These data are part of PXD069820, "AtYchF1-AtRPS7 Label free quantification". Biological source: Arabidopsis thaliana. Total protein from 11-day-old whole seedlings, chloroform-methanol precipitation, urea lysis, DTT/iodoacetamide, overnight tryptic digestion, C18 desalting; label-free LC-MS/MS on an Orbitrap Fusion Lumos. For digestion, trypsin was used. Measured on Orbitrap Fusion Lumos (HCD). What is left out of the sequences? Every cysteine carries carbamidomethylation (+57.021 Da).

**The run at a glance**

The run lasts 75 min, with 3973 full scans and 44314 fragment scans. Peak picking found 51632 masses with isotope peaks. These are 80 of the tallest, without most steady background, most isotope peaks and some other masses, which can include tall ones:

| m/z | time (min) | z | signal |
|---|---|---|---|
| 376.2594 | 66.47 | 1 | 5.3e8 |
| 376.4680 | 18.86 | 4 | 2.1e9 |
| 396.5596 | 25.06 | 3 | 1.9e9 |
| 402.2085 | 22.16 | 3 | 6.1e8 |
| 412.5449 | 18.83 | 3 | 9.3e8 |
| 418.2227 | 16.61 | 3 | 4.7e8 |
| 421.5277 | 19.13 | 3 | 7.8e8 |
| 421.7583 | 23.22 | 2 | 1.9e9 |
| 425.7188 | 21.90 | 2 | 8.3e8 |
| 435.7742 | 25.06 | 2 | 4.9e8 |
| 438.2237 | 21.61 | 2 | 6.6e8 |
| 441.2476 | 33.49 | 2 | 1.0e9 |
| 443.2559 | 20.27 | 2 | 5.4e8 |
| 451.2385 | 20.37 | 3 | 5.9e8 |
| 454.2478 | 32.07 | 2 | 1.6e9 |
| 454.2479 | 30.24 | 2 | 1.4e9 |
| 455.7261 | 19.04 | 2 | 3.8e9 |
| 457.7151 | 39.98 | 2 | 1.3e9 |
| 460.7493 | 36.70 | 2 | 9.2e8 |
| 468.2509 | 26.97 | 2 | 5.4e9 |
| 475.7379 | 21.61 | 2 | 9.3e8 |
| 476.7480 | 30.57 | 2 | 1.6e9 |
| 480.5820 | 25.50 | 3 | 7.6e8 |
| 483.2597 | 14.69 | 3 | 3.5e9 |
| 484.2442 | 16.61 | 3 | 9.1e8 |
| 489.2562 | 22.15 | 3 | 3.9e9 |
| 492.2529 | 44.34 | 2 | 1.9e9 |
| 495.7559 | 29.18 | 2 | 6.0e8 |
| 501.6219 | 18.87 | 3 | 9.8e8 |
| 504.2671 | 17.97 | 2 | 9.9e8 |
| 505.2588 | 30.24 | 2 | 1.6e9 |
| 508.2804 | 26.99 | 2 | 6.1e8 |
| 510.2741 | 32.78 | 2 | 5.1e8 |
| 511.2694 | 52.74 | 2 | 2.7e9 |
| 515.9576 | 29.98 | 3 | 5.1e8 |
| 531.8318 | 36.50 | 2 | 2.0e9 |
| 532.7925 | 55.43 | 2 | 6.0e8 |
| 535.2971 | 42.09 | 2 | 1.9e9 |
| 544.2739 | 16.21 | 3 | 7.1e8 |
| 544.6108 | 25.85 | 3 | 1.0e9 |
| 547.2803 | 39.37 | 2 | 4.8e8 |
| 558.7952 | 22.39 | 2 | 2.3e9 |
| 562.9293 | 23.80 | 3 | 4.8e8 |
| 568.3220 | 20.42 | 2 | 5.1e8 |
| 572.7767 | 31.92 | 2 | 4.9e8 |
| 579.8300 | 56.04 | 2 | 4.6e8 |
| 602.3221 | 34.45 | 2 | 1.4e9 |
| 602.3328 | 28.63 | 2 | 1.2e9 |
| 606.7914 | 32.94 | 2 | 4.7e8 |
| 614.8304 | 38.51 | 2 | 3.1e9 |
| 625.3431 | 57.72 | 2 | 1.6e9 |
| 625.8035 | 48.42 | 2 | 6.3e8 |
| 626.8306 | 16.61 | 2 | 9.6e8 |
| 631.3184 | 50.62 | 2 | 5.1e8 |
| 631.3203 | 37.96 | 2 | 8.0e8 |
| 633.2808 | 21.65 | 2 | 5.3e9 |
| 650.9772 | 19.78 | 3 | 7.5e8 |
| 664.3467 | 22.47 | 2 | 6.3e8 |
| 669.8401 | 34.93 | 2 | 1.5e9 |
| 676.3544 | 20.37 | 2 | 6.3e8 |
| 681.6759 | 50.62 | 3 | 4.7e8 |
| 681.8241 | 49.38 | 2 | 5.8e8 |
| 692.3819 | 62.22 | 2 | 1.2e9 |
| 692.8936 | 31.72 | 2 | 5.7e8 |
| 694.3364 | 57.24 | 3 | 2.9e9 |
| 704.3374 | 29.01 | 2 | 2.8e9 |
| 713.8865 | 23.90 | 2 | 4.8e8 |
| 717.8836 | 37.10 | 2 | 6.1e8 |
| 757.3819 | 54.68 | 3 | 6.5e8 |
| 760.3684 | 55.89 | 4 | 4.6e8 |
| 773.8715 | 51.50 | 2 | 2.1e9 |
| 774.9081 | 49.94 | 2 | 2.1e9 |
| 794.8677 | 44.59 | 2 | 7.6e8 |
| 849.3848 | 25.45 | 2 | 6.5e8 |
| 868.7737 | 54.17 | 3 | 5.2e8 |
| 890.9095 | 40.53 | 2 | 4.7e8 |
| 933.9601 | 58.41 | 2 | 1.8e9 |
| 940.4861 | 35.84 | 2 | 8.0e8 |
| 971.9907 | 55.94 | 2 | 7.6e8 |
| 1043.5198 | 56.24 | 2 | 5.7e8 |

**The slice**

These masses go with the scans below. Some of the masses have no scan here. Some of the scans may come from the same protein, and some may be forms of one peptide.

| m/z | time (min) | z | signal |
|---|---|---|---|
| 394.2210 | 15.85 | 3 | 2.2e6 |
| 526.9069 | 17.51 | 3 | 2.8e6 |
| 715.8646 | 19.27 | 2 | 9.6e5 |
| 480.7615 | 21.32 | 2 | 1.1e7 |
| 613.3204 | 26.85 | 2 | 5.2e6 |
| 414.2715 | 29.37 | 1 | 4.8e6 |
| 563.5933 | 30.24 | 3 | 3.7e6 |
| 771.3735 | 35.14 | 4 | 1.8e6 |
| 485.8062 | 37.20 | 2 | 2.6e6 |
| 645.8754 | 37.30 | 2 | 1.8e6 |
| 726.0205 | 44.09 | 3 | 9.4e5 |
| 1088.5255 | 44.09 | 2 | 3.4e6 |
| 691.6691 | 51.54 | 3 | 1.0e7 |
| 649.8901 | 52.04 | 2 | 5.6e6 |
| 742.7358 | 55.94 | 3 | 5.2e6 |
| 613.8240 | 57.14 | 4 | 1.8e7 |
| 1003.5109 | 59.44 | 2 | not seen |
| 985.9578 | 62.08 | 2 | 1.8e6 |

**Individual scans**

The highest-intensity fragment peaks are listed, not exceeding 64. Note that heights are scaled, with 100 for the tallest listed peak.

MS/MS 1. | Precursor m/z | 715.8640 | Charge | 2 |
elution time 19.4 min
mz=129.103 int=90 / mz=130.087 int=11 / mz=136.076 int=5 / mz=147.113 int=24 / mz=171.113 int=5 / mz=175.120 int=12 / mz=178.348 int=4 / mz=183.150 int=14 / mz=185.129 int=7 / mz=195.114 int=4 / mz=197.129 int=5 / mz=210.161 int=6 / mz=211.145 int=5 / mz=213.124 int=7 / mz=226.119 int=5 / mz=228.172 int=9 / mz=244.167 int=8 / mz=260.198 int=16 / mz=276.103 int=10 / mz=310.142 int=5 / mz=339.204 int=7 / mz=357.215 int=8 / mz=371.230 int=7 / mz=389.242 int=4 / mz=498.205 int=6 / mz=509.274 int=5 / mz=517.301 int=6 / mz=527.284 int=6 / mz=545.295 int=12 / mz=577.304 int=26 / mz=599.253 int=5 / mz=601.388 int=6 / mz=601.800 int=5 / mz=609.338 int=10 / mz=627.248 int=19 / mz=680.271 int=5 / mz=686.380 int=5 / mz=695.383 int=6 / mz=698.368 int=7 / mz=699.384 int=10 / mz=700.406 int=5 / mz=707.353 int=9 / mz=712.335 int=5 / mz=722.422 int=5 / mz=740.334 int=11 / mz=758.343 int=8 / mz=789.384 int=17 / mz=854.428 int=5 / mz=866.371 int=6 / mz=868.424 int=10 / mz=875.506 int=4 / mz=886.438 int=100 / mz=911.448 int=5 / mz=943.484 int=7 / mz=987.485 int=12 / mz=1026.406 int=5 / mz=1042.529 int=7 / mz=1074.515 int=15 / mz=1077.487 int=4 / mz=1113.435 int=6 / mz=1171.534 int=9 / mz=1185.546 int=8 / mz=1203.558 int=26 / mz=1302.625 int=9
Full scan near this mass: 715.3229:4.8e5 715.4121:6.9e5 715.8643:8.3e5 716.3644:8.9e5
Peptide candidates:
  KVESTPPDGMELK 0.99
Matched peaks:
  886.438 y8
  129.103 y1-H2O
  1203.558 y11
  577.304 y5
  147.113 y1
  627.248 int. PPDGME
  789.384 y7
  260.198 y2
  1074.515 y10
  545.295 b5
  987.485 y9
  130.087 y1-NH3
  868.424 y8-H2O
  228.172 b2
  1302.625 y12
  1171.534 b11
  707.353 p-NH3^2
  357.215 b3
  1185.546 y11-H2O
  371.230 y3-H2O
  339.204 b3-H2O
  498.205 int. PPDGM
  527.284 b5-H2O
  210.161 b2-H2O
  517.301 a5
  211.145 b2-NH3
  854.428 b8
  911.448 b9
  310.142 int. PPD
  389.242 y3
  195.114 int. PP

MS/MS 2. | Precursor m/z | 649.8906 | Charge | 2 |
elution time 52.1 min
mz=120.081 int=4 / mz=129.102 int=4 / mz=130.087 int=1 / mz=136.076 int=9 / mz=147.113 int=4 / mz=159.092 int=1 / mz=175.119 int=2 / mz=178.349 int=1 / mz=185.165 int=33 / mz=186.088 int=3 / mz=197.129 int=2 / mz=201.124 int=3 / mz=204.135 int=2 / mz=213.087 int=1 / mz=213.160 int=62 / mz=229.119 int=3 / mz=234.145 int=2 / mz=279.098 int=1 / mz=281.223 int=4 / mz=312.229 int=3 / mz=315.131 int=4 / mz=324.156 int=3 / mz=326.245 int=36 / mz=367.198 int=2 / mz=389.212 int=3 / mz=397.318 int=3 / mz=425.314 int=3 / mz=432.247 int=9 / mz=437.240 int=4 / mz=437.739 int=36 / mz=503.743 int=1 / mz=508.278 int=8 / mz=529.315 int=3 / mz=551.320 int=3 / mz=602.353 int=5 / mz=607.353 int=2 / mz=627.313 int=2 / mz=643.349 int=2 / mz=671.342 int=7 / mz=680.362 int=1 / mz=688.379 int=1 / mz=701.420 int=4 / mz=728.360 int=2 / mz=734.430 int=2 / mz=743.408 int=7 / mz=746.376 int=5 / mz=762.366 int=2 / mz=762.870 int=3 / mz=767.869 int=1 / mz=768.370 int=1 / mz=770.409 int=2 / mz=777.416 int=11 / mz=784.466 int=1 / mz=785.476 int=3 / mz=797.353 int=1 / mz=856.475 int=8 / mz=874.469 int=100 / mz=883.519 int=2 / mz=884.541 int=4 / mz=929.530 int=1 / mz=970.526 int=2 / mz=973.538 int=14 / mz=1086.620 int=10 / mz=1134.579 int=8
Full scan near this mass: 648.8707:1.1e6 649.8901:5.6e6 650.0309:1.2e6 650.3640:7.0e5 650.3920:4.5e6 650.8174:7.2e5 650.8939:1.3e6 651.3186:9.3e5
Peptide candidates:
  LVIVPPELAYGK 0.99
Matched peaks:
  874.469 y8
  213.160 b2
  326.245 b3
  437.739 y8^2
  185.165 a2
  973.538 y9
  777.416 y7
  1086.620 y10
  136.076 imm Y
  508.278 int. PPELA
  671.342 int. PPELAY
  129.102 y1-H2O
  437.240 int. PPEL
  147.113 y1
  425.314 b4
  397.318 a4
  551.320 y5
  312.229 int. VIV
  389.212 y7^2
  324.156 int. PPE
  367.198 y3
  204.135 y2
  197.129 int. VP
  680.362 y6
  130.087 y1-NH3

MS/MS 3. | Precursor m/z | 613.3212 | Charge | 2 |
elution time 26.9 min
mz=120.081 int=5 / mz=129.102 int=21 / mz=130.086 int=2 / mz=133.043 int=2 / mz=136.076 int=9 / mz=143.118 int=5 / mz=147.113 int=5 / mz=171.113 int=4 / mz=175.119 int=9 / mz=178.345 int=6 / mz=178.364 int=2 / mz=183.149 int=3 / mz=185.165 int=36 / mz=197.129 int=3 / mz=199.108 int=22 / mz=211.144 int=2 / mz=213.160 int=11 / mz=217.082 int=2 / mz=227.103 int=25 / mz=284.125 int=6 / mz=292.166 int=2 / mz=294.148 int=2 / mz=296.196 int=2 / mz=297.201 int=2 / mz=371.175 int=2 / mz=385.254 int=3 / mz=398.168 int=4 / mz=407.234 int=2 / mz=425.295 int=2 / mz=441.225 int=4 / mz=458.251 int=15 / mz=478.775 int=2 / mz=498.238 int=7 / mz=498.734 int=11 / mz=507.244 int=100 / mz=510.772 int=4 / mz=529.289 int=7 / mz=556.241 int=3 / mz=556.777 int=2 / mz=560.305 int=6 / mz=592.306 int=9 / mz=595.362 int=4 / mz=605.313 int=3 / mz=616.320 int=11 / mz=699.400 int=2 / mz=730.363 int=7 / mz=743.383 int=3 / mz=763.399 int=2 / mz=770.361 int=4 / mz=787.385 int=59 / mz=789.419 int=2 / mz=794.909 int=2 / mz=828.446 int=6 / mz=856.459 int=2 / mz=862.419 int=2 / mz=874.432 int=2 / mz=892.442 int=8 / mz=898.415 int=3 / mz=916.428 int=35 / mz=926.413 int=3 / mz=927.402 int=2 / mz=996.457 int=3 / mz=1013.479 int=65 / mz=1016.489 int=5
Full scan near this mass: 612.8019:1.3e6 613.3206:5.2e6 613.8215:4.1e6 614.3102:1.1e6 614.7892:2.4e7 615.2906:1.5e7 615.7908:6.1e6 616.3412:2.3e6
Peptide candidates:
  IVPEGNSAPWR 0.99
Matched peaks:
  507.244 y9^2
  1013.479 y9
  787.385 y7
  185.165 a2
  916.428 y8
  227.103 int. PE
  199.108 int. PE-CO
  458.251 y3
  498.734 y9-NH3^2
  213.160 b2
  616.320 y5
  592.306 b6-H2O
  175.119 y1
  529.289 y4
  498.238 y9-H2O^2
  730.363 y6
  284.125 int. PEG
  398.168 int. PEGN
  441.225 y3-NH3
  770.361 y7-NH3
  898.415 y8-H2O
  197.129 int. VP
  996.457 y9-NH3
  556.777 y10^2

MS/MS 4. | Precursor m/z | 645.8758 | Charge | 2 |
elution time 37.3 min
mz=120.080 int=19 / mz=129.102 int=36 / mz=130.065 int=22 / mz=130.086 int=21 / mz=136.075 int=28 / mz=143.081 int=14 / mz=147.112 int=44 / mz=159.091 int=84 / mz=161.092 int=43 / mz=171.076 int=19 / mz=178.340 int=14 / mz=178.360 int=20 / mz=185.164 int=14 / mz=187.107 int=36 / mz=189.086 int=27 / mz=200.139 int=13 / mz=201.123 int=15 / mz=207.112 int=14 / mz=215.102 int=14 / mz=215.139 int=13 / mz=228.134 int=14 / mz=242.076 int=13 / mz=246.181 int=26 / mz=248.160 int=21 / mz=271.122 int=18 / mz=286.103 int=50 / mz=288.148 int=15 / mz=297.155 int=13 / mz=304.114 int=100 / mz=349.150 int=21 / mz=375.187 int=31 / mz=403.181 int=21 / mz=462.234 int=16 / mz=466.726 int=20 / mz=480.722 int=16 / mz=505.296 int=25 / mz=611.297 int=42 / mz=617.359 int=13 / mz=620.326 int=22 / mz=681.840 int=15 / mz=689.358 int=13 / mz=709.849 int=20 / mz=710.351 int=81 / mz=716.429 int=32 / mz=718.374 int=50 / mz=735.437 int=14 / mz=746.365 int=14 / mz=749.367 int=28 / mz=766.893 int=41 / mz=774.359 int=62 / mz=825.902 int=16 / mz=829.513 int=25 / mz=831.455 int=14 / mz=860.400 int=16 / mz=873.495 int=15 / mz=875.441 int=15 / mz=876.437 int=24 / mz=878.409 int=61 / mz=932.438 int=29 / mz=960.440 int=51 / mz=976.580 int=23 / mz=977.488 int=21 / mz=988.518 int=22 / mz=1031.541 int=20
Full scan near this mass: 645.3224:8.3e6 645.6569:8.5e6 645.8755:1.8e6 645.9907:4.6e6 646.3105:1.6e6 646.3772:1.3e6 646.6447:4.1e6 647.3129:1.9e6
Peptide candidates:
  VSQFLVQTGIAK 0.90
Matched peaks:
  147.112 y1
  187.107 b2
  129.102 y1-H2O
  716.429 y7
  829.513 y8
  976.580 y9
  130.086 y1-NH3
  120.080 imm F
  462.234 b4
  201.123 y2-NH3
  297.155 b3-H2O
  200.139 y2-H2O
  617.359 y6
Apparently also in the isolation window: MRPPEYWVEEDGSITK (3+), giving y2 248.160, b2 288.148, y5 505.296, b5 611.297, y6 620.326, y7 749.367, b6 774.359, y8 878.409, b7 960.440

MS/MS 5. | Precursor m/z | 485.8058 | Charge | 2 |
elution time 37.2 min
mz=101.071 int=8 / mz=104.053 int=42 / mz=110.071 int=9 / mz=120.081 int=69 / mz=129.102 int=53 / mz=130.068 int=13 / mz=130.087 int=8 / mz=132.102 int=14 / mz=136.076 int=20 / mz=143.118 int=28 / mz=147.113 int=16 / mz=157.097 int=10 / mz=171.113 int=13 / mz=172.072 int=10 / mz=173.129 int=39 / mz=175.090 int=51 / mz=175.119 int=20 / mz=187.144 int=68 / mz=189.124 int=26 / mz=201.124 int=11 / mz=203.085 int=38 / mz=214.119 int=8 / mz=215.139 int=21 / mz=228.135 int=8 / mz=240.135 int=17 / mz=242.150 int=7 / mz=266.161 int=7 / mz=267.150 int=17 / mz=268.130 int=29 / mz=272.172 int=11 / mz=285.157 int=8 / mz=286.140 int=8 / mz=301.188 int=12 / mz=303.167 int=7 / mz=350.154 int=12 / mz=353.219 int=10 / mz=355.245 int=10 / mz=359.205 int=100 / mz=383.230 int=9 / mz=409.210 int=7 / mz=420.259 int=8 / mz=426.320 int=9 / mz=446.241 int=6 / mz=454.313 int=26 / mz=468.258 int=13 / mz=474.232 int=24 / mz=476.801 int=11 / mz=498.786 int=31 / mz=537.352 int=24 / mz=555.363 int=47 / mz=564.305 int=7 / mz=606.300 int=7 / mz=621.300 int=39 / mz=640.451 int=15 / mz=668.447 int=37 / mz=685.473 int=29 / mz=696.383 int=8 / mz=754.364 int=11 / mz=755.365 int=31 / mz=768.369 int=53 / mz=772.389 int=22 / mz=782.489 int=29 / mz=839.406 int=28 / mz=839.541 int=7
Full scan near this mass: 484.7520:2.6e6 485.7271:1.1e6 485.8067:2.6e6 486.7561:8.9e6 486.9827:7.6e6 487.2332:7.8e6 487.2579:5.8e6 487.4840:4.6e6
Peptide candidates:
  RVVVTLNGI 0.99
Matched peaks:
  555.363 b5
  668.447 b6
  782.489 b7
  454.313 b4
  189.124 y2
  537.352 b5-H2O
  640.451 a6
  132.102 y1
  171.113 y2-H2O
  476.801 p-H2O^2
  355.245 b3
  426.320 a4
  286.140 y3-NH3
  420.259 b8^2
  285.157 y3-H2O
  303.167 y3
Apparently also in the isolation window: MAFFDPSR (2+), giving y1 175.119, b2 203.085, b3 350.154, y3 359.205, y4 474.232, y5 621.300, y6 768.369, y7 839.406

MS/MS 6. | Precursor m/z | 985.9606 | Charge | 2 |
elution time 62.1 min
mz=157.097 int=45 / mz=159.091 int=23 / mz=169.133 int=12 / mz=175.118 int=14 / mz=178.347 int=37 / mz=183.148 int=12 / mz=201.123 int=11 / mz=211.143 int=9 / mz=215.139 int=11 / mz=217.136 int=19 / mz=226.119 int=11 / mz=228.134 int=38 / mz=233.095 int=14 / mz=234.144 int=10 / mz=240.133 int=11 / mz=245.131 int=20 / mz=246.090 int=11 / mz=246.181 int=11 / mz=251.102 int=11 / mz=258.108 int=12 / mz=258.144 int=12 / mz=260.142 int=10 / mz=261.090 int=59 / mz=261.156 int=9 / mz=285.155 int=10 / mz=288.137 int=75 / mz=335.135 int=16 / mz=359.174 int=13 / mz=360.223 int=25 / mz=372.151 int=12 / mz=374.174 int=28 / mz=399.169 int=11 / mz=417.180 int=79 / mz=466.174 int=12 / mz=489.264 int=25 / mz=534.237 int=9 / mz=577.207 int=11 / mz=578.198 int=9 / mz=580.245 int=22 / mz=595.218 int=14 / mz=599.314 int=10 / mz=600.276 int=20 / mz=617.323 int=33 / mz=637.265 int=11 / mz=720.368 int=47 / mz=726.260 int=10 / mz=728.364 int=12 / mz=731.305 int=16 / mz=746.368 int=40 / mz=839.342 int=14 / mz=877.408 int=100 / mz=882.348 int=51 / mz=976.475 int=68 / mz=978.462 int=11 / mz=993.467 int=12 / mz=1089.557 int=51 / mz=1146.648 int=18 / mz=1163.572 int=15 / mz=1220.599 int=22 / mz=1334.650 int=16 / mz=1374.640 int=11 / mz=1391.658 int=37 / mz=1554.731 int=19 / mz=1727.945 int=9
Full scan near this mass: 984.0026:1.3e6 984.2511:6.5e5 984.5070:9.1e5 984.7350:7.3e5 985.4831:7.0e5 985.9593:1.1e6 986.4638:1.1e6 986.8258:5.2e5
Peptide candidates: not identified

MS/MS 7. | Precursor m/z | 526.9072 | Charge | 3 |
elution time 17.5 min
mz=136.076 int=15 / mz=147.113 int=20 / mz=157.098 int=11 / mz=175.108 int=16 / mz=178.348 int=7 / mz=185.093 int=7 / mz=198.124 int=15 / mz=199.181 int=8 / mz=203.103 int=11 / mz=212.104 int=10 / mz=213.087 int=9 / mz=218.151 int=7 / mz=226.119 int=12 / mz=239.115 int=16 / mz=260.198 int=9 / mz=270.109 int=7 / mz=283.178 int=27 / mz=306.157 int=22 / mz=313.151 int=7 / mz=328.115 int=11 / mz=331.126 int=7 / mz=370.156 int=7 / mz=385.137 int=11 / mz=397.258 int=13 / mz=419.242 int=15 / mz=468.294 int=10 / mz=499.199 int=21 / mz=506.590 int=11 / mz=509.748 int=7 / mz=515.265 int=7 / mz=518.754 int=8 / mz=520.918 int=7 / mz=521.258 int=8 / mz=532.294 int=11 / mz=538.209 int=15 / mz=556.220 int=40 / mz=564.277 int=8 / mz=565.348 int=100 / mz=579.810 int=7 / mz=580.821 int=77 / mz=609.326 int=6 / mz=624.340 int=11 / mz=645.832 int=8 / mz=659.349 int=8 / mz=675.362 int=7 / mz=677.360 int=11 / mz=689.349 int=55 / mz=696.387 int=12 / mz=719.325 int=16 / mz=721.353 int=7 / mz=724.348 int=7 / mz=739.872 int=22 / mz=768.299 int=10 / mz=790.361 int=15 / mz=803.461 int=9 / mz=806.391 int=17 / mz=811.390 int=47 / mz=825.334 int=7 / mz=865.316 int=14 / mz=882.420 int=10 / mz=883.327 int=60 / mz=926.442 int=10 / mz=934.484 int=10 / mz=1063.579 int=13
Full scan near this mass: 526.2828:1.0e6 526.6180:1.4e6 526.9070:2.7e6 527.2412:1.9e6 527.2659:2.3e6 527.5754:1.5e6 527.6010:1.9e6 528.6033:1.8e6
Peptide candidates:
  HTMEGPDDMPAHIK 0.99
Matched peaks:
  565.348 y5
  883.327 b8
  556.220 b5
  283.178 y5^2
  306.157 int. PAH
  499.199 b4
  147.113 y1
  239.115 b2
  419.242 int. PAHI
  538.209 b5-H2O
  865.316 b8-H2O
  397.258 y3
  696.387 y6
  328.115 int. PDD
  385.137 int. GPDD
  926.442 y8
  468.294 y4
  768.299 b7
  260.198 y2
  270.109 int. GPD
  370.156 b3

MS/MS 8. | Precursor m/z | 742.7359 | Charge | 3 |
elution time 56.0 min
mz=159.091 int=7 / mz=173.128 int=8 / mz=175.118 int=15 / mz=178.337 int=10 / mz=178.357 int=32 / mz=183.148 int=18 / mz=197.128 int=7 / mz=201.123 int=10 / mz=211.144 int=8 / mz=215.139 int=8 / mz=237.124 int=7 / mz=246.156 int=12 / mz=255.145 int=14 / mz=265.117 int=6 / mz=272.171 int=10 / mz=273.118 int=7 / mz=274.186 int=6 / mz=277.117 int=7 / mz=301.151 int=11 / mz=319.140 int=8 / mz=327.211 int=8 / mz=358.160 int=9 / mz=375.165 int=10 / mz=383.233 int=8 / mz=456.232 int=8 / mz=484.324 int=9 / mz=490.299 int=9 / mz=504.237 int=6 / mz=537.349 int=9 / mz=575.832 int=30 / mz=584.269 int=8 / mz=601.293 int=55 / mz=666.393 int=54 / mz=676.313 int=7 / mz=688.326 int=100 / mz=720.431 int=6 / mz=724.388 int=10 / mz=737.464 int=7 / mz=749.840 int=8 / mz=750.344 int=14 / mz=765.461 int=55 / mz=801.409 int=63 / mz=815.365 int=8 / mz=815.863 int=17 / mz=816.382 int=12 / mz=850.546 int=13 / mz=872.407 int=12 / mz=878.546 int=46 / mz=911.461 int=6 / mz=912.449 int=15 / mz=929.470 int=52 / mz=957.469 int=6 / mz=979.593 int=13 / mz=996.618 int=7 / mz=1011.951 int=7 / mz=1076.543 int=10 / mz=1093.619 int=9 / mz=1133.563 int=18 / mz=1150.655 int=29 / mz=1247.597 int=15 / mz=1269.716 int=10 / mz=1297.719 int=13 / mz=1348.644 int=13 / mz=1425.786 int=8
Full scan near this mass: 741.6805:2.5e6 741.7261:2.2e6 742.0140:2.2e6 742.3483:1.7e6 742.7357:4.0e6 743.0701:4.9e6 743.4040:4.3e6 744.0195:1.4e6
Peptide candidates: no confident match

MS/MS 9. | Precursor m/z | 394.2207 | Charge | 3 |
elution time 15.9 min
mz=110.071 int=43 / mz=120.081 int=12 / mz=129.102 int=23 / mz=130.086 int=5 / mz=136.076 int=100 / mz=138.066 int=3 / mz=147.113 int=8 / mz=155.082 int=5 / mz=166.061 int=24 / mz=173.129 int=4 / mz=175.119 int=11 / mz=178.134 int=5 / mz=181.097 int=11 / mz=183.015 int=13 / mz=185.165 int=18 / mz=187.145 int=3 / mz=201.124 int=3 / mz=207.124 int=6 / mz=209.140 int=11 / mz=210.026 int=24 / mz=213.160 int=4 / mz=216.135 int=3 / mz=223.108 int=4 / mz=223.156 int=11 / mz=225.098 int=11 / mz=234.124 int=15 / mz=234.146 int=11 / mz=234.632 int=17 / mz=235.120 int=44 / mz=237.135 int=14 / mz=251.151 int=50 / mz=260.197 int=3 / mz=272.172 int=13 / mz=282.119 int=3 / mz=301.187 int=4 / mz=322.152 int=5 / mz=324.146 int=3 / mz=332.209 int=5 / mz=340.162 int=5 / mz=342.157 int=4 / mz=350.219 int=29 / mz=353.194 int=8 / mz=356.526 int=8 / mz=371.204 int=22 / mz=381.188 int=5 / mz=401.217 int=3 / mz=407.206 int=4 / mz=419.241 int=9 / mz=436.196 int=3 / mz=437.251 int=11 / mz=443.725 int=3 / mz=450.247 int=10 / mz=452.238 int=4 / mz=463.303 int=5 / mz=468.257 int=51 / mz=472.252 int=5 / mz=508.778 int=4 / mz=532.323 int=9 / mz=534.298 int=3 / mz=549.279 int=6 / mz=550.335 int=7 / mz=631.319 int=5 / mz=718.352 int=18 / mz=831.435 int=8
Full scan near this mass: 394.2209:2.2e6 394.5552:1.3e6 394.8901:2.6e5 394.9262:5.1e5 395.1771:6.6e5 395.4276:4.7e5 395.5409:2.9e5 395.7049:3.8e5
Peptide candidates:
  LHVLSYPHSK 0.99
Matched peaks:
  136.076 imm Y
  468.257 y4
  251.151 b2
  235.120 int. PH
  110.071 imm H
  350.219 b3
  129.102 y1-H2O
  371.204 y3
  718.352 y6
  185.165 int. VL-CO
  234.632 y4^2
  237.135 int. HV
  209.140 int. HV-CO
  234.146 y2
  223.156 a2
  437.251 int. HVLS
  225.098 int. HS
  450.247 y4-H2O
  532.323 b5-H2O
  353.194 y3-H2O
  356.526 y9^3
  147.113 y1
  831.435 y7
  550.335 b5
  207.124 int. PH-CO
  463.303 b4
  332.209 b3-H2O
  322.152 int. PHS
  130.086 y1-NH3
  631.319 y5
  213.160 int. VL
  173.129 int. LS-CO
  201.124 int. LS
  216.135 y2-H2O

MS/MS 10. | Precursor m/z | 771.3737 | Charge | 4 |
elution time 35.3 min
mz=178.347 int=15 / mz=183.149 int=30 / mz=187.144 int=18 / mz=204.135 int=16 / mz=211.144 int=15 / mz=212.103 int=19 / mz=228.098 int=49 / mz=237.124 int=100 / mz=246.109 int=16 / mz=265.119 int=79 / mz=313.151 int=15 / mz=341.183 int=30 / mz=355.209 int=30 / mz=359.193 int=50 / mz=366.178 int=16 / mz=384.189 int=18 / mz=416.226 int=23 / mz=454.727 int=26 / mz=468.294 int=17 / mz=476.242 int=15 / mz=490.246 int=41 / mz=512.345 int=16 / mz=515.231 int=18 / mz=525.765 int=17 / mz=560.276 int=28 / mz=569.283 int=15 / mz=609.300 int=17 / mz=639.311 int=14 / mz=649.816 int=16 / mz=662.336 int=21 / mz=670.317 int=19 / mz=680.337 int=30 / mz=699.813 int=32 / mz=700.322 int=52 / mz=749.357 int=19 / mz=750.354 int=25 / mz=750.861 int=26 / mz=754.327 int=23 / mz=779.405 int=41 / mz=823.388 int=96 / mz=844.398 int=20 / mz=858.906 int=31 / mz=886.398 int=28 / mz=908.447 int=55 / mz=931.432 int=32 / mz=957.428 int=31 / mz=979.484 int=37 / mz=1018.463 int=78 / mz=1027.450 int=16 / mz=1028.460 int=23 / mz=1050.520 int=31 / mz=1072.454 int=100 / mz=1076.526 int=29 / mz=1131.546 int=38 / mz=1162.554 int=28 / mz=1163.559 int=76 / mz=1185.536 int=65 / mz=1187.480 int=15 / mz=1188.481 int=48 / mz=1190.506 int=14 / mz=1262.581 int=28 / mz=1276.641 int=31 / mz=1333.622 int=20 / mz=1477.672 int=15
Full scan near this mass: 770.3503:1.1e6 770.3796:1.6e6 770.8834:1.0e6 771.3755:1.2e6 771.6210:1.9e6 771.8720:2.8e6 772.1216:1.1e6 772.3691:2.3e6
Peptide candidates:
  TIQHEAVEAASASAAPAGSAMLSSTCDIHAK 0.99
Matched peaks:
  823.388 y16^2
  1018.463 y9
  908.447 b8
  228.098 int. SAS-H2O
  779.405 b7
  490.246 b9^2
  1131.546 y10
  979.484 b9
  931.432 y8
  1050.520 b10
  858.906 y17^2
  680.337 b6
  355.209 y3
  1076.526 b23^2
  1262.581 y11
  560.276 b11-H2O^2
  454.727 b8^2
  844.398 y7
  1333.622 y12
  187.144 a2
  515.231 int. PAGSAM
  384.189 int. PAGSA
  468.294 y4
  525.765 b10^2
  609.300 b5
  366.178 int. DIH
  246.109 int. SAS
  1477.672 y14
  569.283 b11^2
  313.151 int. PAGS
  639.311 b13-H2O^2

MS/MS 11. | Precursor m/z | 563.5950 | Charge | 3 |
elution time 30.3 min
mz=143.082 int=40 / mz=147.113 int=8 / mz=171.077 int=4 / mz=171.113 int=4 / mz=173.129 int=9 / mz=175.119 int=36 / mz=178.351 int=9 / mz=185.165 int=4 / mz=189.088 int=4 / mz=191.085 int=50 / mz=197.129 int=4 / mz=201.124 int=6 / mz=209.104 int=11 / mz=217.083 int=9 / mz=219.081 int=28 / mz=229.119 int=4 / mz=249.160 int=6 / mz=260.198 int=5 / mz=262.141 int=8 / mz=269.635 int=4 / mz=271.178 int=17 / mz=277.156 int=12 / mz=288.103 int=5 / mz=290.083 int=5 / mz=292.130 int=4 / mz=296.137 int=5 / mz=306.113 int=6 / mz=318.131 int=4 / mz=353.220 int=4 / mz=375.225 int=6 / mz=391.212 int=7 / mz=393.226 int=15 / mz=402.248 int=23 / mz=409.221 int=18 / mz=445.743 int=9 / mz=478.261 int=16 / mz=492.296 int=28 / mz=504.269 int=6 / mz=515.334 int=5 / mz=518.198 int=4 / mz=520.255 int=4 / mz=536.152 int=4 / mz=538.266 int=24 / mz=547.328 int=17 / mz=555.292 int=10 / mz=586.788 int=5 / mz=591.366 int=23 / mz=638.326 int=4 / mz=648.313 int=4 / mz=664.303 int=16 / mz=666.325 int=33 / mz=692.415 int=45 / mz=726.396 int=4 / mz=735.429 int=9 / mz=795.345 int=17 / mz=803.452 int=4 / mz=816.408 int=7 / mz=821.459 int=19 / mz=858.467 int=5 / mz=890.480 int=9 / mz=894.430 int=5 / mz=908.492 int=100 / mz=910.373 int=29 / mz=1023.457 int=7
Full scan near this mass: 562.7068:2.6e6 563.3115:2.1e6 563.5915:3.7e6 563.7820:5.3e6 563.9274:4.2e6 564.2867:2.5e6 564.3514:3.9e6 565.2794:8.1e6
Peptide candidates:
  HASIEQIDMCEIDK 0.99
Matched peaks:
  666.325 b6
  910.373 y7
  538.266 b5
  409.221 b4
  795.345 y6
  664.303 y5
  209.104 b2
  147.113 y1
  262.141 y2
  1023.457 y8
  391.212 b4-H2O
  375.225 y3
  504.269 y4
  296.137 b3
  894.430 b8
  648.313 b6-H2O
  536.152 int. DMCE
  518.198 int. CEID
  269.635 b5^2
  520.255 b5-H2O
  638.326 a6
Apparently also in the isolation window: SMSETVVFAR (2+), giving y1 175.119, b2 219.081, b3 306.113, y3 393.226, y4 492.296, y5 591.366, y6 692.415, y7 821.459, y8 908.492

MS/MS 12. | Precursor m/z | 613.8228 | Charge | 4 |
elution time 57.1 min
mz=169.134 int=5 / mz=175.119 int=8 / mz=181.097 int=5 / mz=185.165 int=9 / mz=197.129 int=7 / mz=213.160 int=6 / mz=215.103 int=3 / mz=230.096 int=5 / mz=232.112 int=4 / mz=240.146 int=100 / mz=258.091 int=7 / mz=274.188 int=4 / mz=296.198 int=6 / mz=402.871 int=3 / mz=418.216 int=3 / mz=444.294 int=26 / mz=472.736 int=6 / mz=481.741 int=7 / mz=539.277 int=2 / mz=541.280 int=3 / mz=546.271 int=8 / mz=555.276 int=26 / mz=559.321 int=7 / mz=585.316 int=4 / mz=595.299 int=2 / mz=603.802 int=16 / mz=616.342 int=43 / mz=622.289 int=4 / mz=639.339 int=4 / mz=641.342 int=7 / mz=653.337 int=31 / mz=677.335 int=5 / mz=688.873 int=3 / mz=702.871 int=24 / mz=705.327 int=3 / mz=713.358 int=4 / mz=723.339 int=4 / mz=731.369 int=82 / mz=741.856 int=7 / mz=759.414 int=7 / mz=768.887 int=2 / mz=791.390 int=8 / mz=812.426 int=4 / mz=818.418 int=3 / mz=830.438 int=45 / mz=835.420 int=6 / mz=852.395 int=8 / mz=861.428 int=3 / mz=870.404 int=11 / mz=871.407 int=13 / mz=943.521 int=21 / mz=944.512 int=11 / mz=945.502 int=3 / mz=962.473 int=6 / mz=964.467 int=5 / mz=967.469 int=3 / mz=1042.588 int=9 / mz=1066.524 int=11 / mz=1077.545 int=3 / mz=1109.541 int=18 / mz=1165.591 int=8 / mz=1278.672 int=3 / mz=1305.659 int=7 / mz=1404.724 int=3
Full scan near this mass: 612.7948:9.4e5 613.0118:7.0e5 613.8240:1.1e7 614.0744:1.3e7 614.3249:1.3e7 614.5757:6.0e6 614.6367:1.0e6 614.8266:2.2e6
Peptide candidates: no peptide assigned

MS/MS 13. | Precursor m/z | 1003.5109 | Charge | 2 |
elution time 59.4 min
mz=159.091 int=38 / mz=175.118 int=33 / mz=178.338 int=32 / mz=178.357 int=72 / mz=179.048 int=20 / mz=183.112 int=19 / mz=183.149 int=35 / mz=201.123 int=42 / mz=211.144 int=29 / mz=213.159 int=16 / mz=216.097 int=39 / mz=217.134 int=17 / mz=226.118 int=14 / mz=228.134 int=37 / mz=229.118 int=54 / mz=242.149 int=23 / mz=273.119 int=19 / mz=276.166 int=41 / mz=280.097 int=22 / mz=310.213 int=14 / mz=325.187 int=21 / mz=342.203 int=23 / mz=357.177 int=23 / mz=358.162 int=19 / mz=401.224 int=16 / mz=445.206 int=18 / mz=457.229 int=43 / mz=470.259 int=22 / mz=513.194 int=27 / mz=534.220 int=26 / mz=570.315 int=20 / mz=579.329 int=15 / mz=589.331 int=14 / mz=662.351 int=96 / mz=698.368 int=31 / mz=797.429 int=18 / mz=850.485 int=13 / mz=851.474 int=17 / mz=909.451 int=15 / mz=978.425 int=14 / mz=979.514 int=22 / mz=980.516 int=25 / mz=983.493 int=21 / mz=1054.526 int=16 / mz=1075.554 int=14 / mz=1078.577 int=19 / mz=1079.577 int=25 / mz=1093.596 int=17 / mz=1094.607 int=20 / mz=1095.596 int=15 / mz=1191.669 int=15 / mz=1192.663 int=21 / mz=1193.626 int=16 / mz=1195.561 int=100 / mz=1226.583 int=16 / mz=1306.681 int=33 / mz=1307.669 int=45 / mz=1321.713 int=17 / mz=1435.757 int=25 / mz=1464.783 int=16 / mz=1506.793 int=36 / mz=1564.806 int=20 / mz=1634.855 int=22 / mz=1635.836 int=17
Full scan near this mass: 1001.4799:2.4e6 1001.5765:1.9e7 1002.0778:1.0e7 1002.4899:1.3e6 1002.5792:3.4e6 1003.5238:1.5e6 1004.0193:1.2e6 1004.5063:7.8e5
Peptide candidates:
  VELDIQIPSAYDPFAEAK 0.90
Matched peaks:
  1195.561 y11
  662.351 y6
  229.118 b2
  457.229 b4
  201.123 a2
  698.368 b6
  534.220 int. PSAYD
  342.203 b3
  357.177 int. DIQ
  470.259 int. LDIQ
  570.315 b5
  358.162 int. ELD
  445.206 int. PFAE

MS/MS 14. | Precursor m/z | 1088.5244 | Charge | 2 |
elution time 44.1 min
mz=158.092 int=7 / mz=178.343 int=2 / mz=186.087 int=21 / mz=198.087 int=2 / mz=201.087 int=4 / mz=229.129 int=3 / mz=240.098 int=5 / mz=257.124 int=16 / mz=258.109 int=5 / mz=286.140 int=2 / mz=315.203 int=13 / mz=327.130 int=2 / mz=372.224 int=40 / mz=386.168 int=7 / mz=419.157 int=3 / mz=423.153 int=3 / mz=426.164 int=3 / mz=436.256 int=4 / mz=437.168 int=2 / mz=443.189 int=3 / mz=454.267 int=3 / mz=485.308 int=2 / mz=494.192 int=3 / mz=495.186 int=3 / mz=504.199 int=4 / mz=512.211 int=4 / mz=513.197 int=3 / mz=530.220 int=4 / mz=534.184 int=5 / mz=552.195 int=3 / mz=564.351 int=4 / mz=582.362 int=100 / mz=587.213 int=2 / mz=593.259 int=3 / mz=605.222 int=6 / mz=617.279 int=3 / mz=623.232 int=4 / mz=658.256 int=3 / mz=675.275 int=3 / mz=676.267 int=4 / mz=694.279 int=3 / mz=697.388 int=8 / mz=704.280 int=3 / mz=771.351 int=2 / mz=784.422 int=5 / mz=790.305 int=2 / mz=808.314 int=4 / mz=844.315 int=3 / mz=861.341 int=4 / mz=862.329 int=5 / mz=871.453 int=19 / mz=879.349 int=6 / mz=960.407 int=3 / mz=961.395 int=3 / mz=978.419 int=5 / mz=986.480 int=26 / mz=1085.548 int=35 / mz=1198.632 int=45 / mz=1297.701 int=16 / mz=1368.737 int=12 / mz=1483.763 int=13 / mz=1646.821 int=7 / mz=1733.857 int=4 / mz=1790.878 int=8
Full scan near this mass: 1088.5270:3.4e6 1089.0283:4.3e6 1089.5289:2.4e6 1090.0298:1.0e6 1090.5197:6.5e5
Peptide candidates:
  NAAEGSYDAVIVDSSDPIGPAK 0.99
Matched peaks:
  582.362 y6
  1198.632 y12
  372.224 y4
  1085.548 y11
  986.480 y10
  186.087 b2
  871.453 y9
  1297.701 y13
  257.124 b3
  1483.763 y15
  315.203 y3
  1368.737 y14
  1790.878 y18
  697.388 y7
  158.092 a2
  386.168 b4
  1646.821 y16
  879.349 b9
  784.422 y8
  862.329 b9-NH3
  240.098 b3-NH3
  978.419 b10
  258.109 int. AEG
  201.087 int. AE
  530.220 b6
  808.314 b8
  436.256 int. PIGPA
  512.211 b6-H2O
  861.341 b9-H2O
  1733.857 y17
  229.129 a3
  513.197 b6-NH3
  423.153 int. GSYD
  960.407 b10-H2O
  443.189 b5
  426.164 b5-NH3
  961.395 b10-NH3
  675.275 b7-H2O
  286.140 int. DAV
  790.305 b8-H2O
  485.308 y5
  437.168 int. EGSY

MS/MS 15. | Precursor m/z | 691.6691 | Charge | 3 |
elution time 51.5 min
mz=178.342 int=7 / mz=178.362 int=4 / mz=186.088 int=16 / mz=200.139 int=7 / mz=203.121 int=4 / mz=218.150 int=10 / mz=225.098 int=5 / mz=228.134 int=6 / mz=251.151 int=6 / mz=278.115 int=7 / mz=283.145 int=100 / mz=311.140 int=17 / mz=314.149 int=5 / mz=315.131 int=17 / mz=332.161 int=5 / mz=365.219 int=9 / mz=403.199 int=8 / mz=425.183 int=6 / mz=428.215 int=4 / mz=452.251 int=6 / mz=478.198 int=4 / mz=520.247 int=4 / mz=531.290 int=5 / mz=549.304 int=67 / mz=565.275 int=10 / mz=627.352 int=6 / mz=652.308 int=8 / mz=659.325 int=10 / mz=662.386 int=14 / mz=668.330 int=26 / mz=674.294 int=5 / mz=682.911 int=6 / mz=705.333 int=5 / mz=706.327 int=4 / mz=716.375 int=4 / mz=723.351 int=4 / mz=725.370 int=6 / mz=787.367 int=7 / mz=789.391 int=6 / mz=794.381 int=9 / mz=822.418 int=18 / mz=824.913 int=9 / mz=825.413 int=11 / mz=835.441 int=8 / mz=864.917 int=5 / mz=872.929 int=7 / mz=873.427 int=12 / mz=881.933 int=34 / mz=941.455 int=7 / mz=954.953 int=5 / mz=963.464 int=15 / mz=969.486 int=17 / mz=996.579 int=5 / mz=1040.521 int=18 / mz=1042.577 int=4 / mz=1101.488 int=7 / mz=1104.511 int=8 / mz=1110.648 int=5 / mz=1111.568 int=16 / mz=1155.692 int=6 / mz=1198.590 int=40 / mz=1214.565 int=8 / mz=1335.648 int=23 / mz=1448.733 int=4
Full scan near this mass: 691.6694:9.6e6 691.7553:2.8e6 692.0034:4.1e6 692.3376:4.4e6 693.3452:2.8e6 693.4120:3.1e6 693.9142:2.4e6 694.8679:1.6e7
Peptide candidates:
  FYNAEIHSAAFCLPSFAK 0.99
Matched peaks:
  283.145 a2
  549.304 y5
  1198.590 y11
  881.933 y16^2
  668.330 y12^2
  1335.648 y12
  822.418 y7
  1040.521 y9
  311.140 b2
  969.486 y8
  315.131 int. NAE
  186.088 int. NA
  1111.568 y10
  963.464 y17^2
  662.386 y6
  873.427 y16-NH3^2
  825.413 y15^2 13C
  659.325 y12-H2O^2
  218.150 y2
  365.219 y3
  824.913 y15^2
  1104.511 b10
  403.199 y7-NH3^2
  200.139 y2-H2O
  278.115 int. YN
  872.929 y16-H2O^2
  425.183 b3
  251.151 int. IH
  789.391 y14^2
  452.251 y4
  332.161 int. PSF
  225.098 int. HS
  531.290 y5-H2O
  314.149 int. PSF-H2O
  1448.733 y13
  428.215 int. NAEI

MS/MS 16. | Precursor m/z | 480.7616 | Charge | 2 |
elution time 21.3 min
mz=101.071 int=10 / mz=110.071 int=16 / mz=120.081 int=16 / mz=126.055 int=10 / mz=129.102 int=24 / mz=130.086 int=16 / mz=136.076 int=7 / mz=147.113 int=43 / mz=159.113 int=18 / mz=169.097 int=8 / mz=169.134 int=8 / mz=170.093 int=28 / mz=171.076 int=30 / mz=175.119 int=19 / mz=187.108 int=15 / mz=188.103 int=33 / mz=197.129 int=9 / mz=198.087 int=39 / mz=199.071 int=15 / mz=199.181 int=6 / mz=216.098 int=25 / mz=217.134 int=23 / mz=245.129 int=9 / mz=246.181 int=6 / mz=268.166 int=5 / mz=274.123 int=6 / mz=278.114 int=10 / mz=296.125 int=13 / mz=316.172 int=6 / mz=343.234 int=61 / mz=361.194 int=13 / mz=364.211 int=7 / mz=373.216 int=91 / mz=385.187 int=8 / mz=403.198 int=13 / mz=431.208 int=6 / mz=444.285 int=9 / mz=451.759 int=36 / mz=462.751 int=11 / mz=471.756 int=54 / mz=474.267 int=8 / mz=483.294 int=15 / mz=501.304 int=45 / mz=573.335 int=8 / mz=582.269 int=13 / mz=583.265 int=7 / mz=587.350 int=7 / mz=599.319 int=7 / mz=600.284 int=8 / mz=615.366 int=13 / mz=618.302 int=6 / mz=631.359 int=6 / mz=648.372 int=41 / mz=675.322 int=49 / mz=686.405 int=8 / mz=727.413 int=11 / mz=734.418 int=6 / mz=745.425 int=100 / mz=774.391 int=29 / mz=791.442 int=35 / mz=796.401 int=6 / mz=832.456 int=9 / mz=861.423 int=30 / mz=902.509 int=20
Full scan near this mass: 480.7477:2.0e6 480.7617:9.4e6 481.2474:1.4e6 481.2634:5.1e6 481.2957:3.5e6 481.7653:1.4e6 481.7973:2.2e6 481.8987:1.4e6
Peptide candidates:
  QSPFGTPVK 0.99
Matched peaks:
  745.425 y7
  373.216 y7^2
  343.234 y3
  471.756 p-H2O^2
  501.304 y5
  147.113 y1
  648.372 y6
  198.087 b2-H2O
  188.103 a2
  216.098 b2
  129.102 y1-H2O
  217.134 int. PF-CO
  130.086 y1-NH3
  120.081 imm F
  199.071 b2-NH3
  483.294 y5-H2O
  403.198 int. PFGT
  296.125 b3-NH3
  727.413 y7-H2O
  101.071 a1
  197.129 int. PV
  832.456 y8
  245.129 int. PF
  444.285 y4
  600.284 b6-H2O
  169.134 int. PV-CO
  599.319 int. PFGTPV
  364.211 y7-H2O^2
  316.172 y6-NH3^2
  796.401 b8-H2O
  246.181 y2

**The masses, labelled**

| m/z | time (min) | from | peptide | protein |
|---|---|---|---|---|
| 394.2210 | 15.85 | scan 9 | LHVLSYPHSK | BAM3 |
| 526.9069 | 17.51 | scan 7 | HTMEGPDDMPAHIK | hypothetical protein (A0A7G2DV10) |
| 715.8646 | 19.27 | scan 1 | KVESTPPDGMELK | SGT1B |
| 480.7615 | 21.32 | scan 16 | QSPFGTPVK | FKBP16-4 |
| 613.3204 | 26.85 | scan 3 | IVPEGNSAPWR | hypothetical protein (A0A7G2DV10) |
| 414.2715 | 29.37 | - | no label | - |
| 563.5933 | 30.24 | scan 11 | HASIEQIDMCEIDK | SPDSYN1 |
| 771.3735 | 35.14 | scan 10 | TIQHEAVEAASASAAPAGSAMLSSTCDIHAK | hypothetical protein (A0A178UEN0) |
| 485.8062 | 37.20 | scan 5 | RVVVTLNGI | hypothetical protein (A0A7G2DV10) |
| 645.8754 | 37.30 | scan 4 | VSQFLVQTGIAK | MBG8.21 |
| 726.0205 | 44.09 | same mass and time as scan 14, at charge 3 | NAAEGSYDAVIVDSSDPIGPAK | SPDSYN1 |
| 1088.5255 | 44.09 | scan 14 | NAAEGSYDAVIVDSSDPIGPAK | SPDSYN1 |
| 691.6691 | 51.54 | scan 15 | FYNAEIHSAAFCLPSFAK | SPDSYN1 |
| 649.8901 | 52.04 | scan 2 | LVIVPPELAYGK | FKBP16-4 |
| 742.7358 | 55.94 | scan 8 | no label | - |
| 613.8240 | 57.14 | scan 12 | no label | - |
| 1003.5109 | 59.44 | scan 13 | VELDIQIPSAYDPFAEAK | MBG8.21 |
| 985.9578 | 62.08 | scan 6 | no label | - |

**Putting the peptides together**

- Scans 2 and 16: 2 peptides of Peptidyl-prolyl cis-trans isomerase FKBP16-4, chloroplastic (FKBP16-4, Q9SR70). These scans cover residues 184-195 and 218-226 of its 230 residues.
- Scans 3, 5 and 7: 3 peptides of hypothetical protein (AT9943_LOCUS1829, A0A7G2DV10). These scans cover residues 608-632 and 670-678 of its 678 residues.
- Scans 4 and 13: 2 peptides of AT5g54940/MBG8_21 (MBG8.21, Q9FFT6). These scans cover residues 2-19 and 92-103 of its 112 residues.
- Scans 11, 14 and 15: 3 peptides of Spermidine synthase 1 (SPDSYN1, Q9ZUB3). These scans cover residues 141-154, 189-210 and 309-326 of its 334 residues.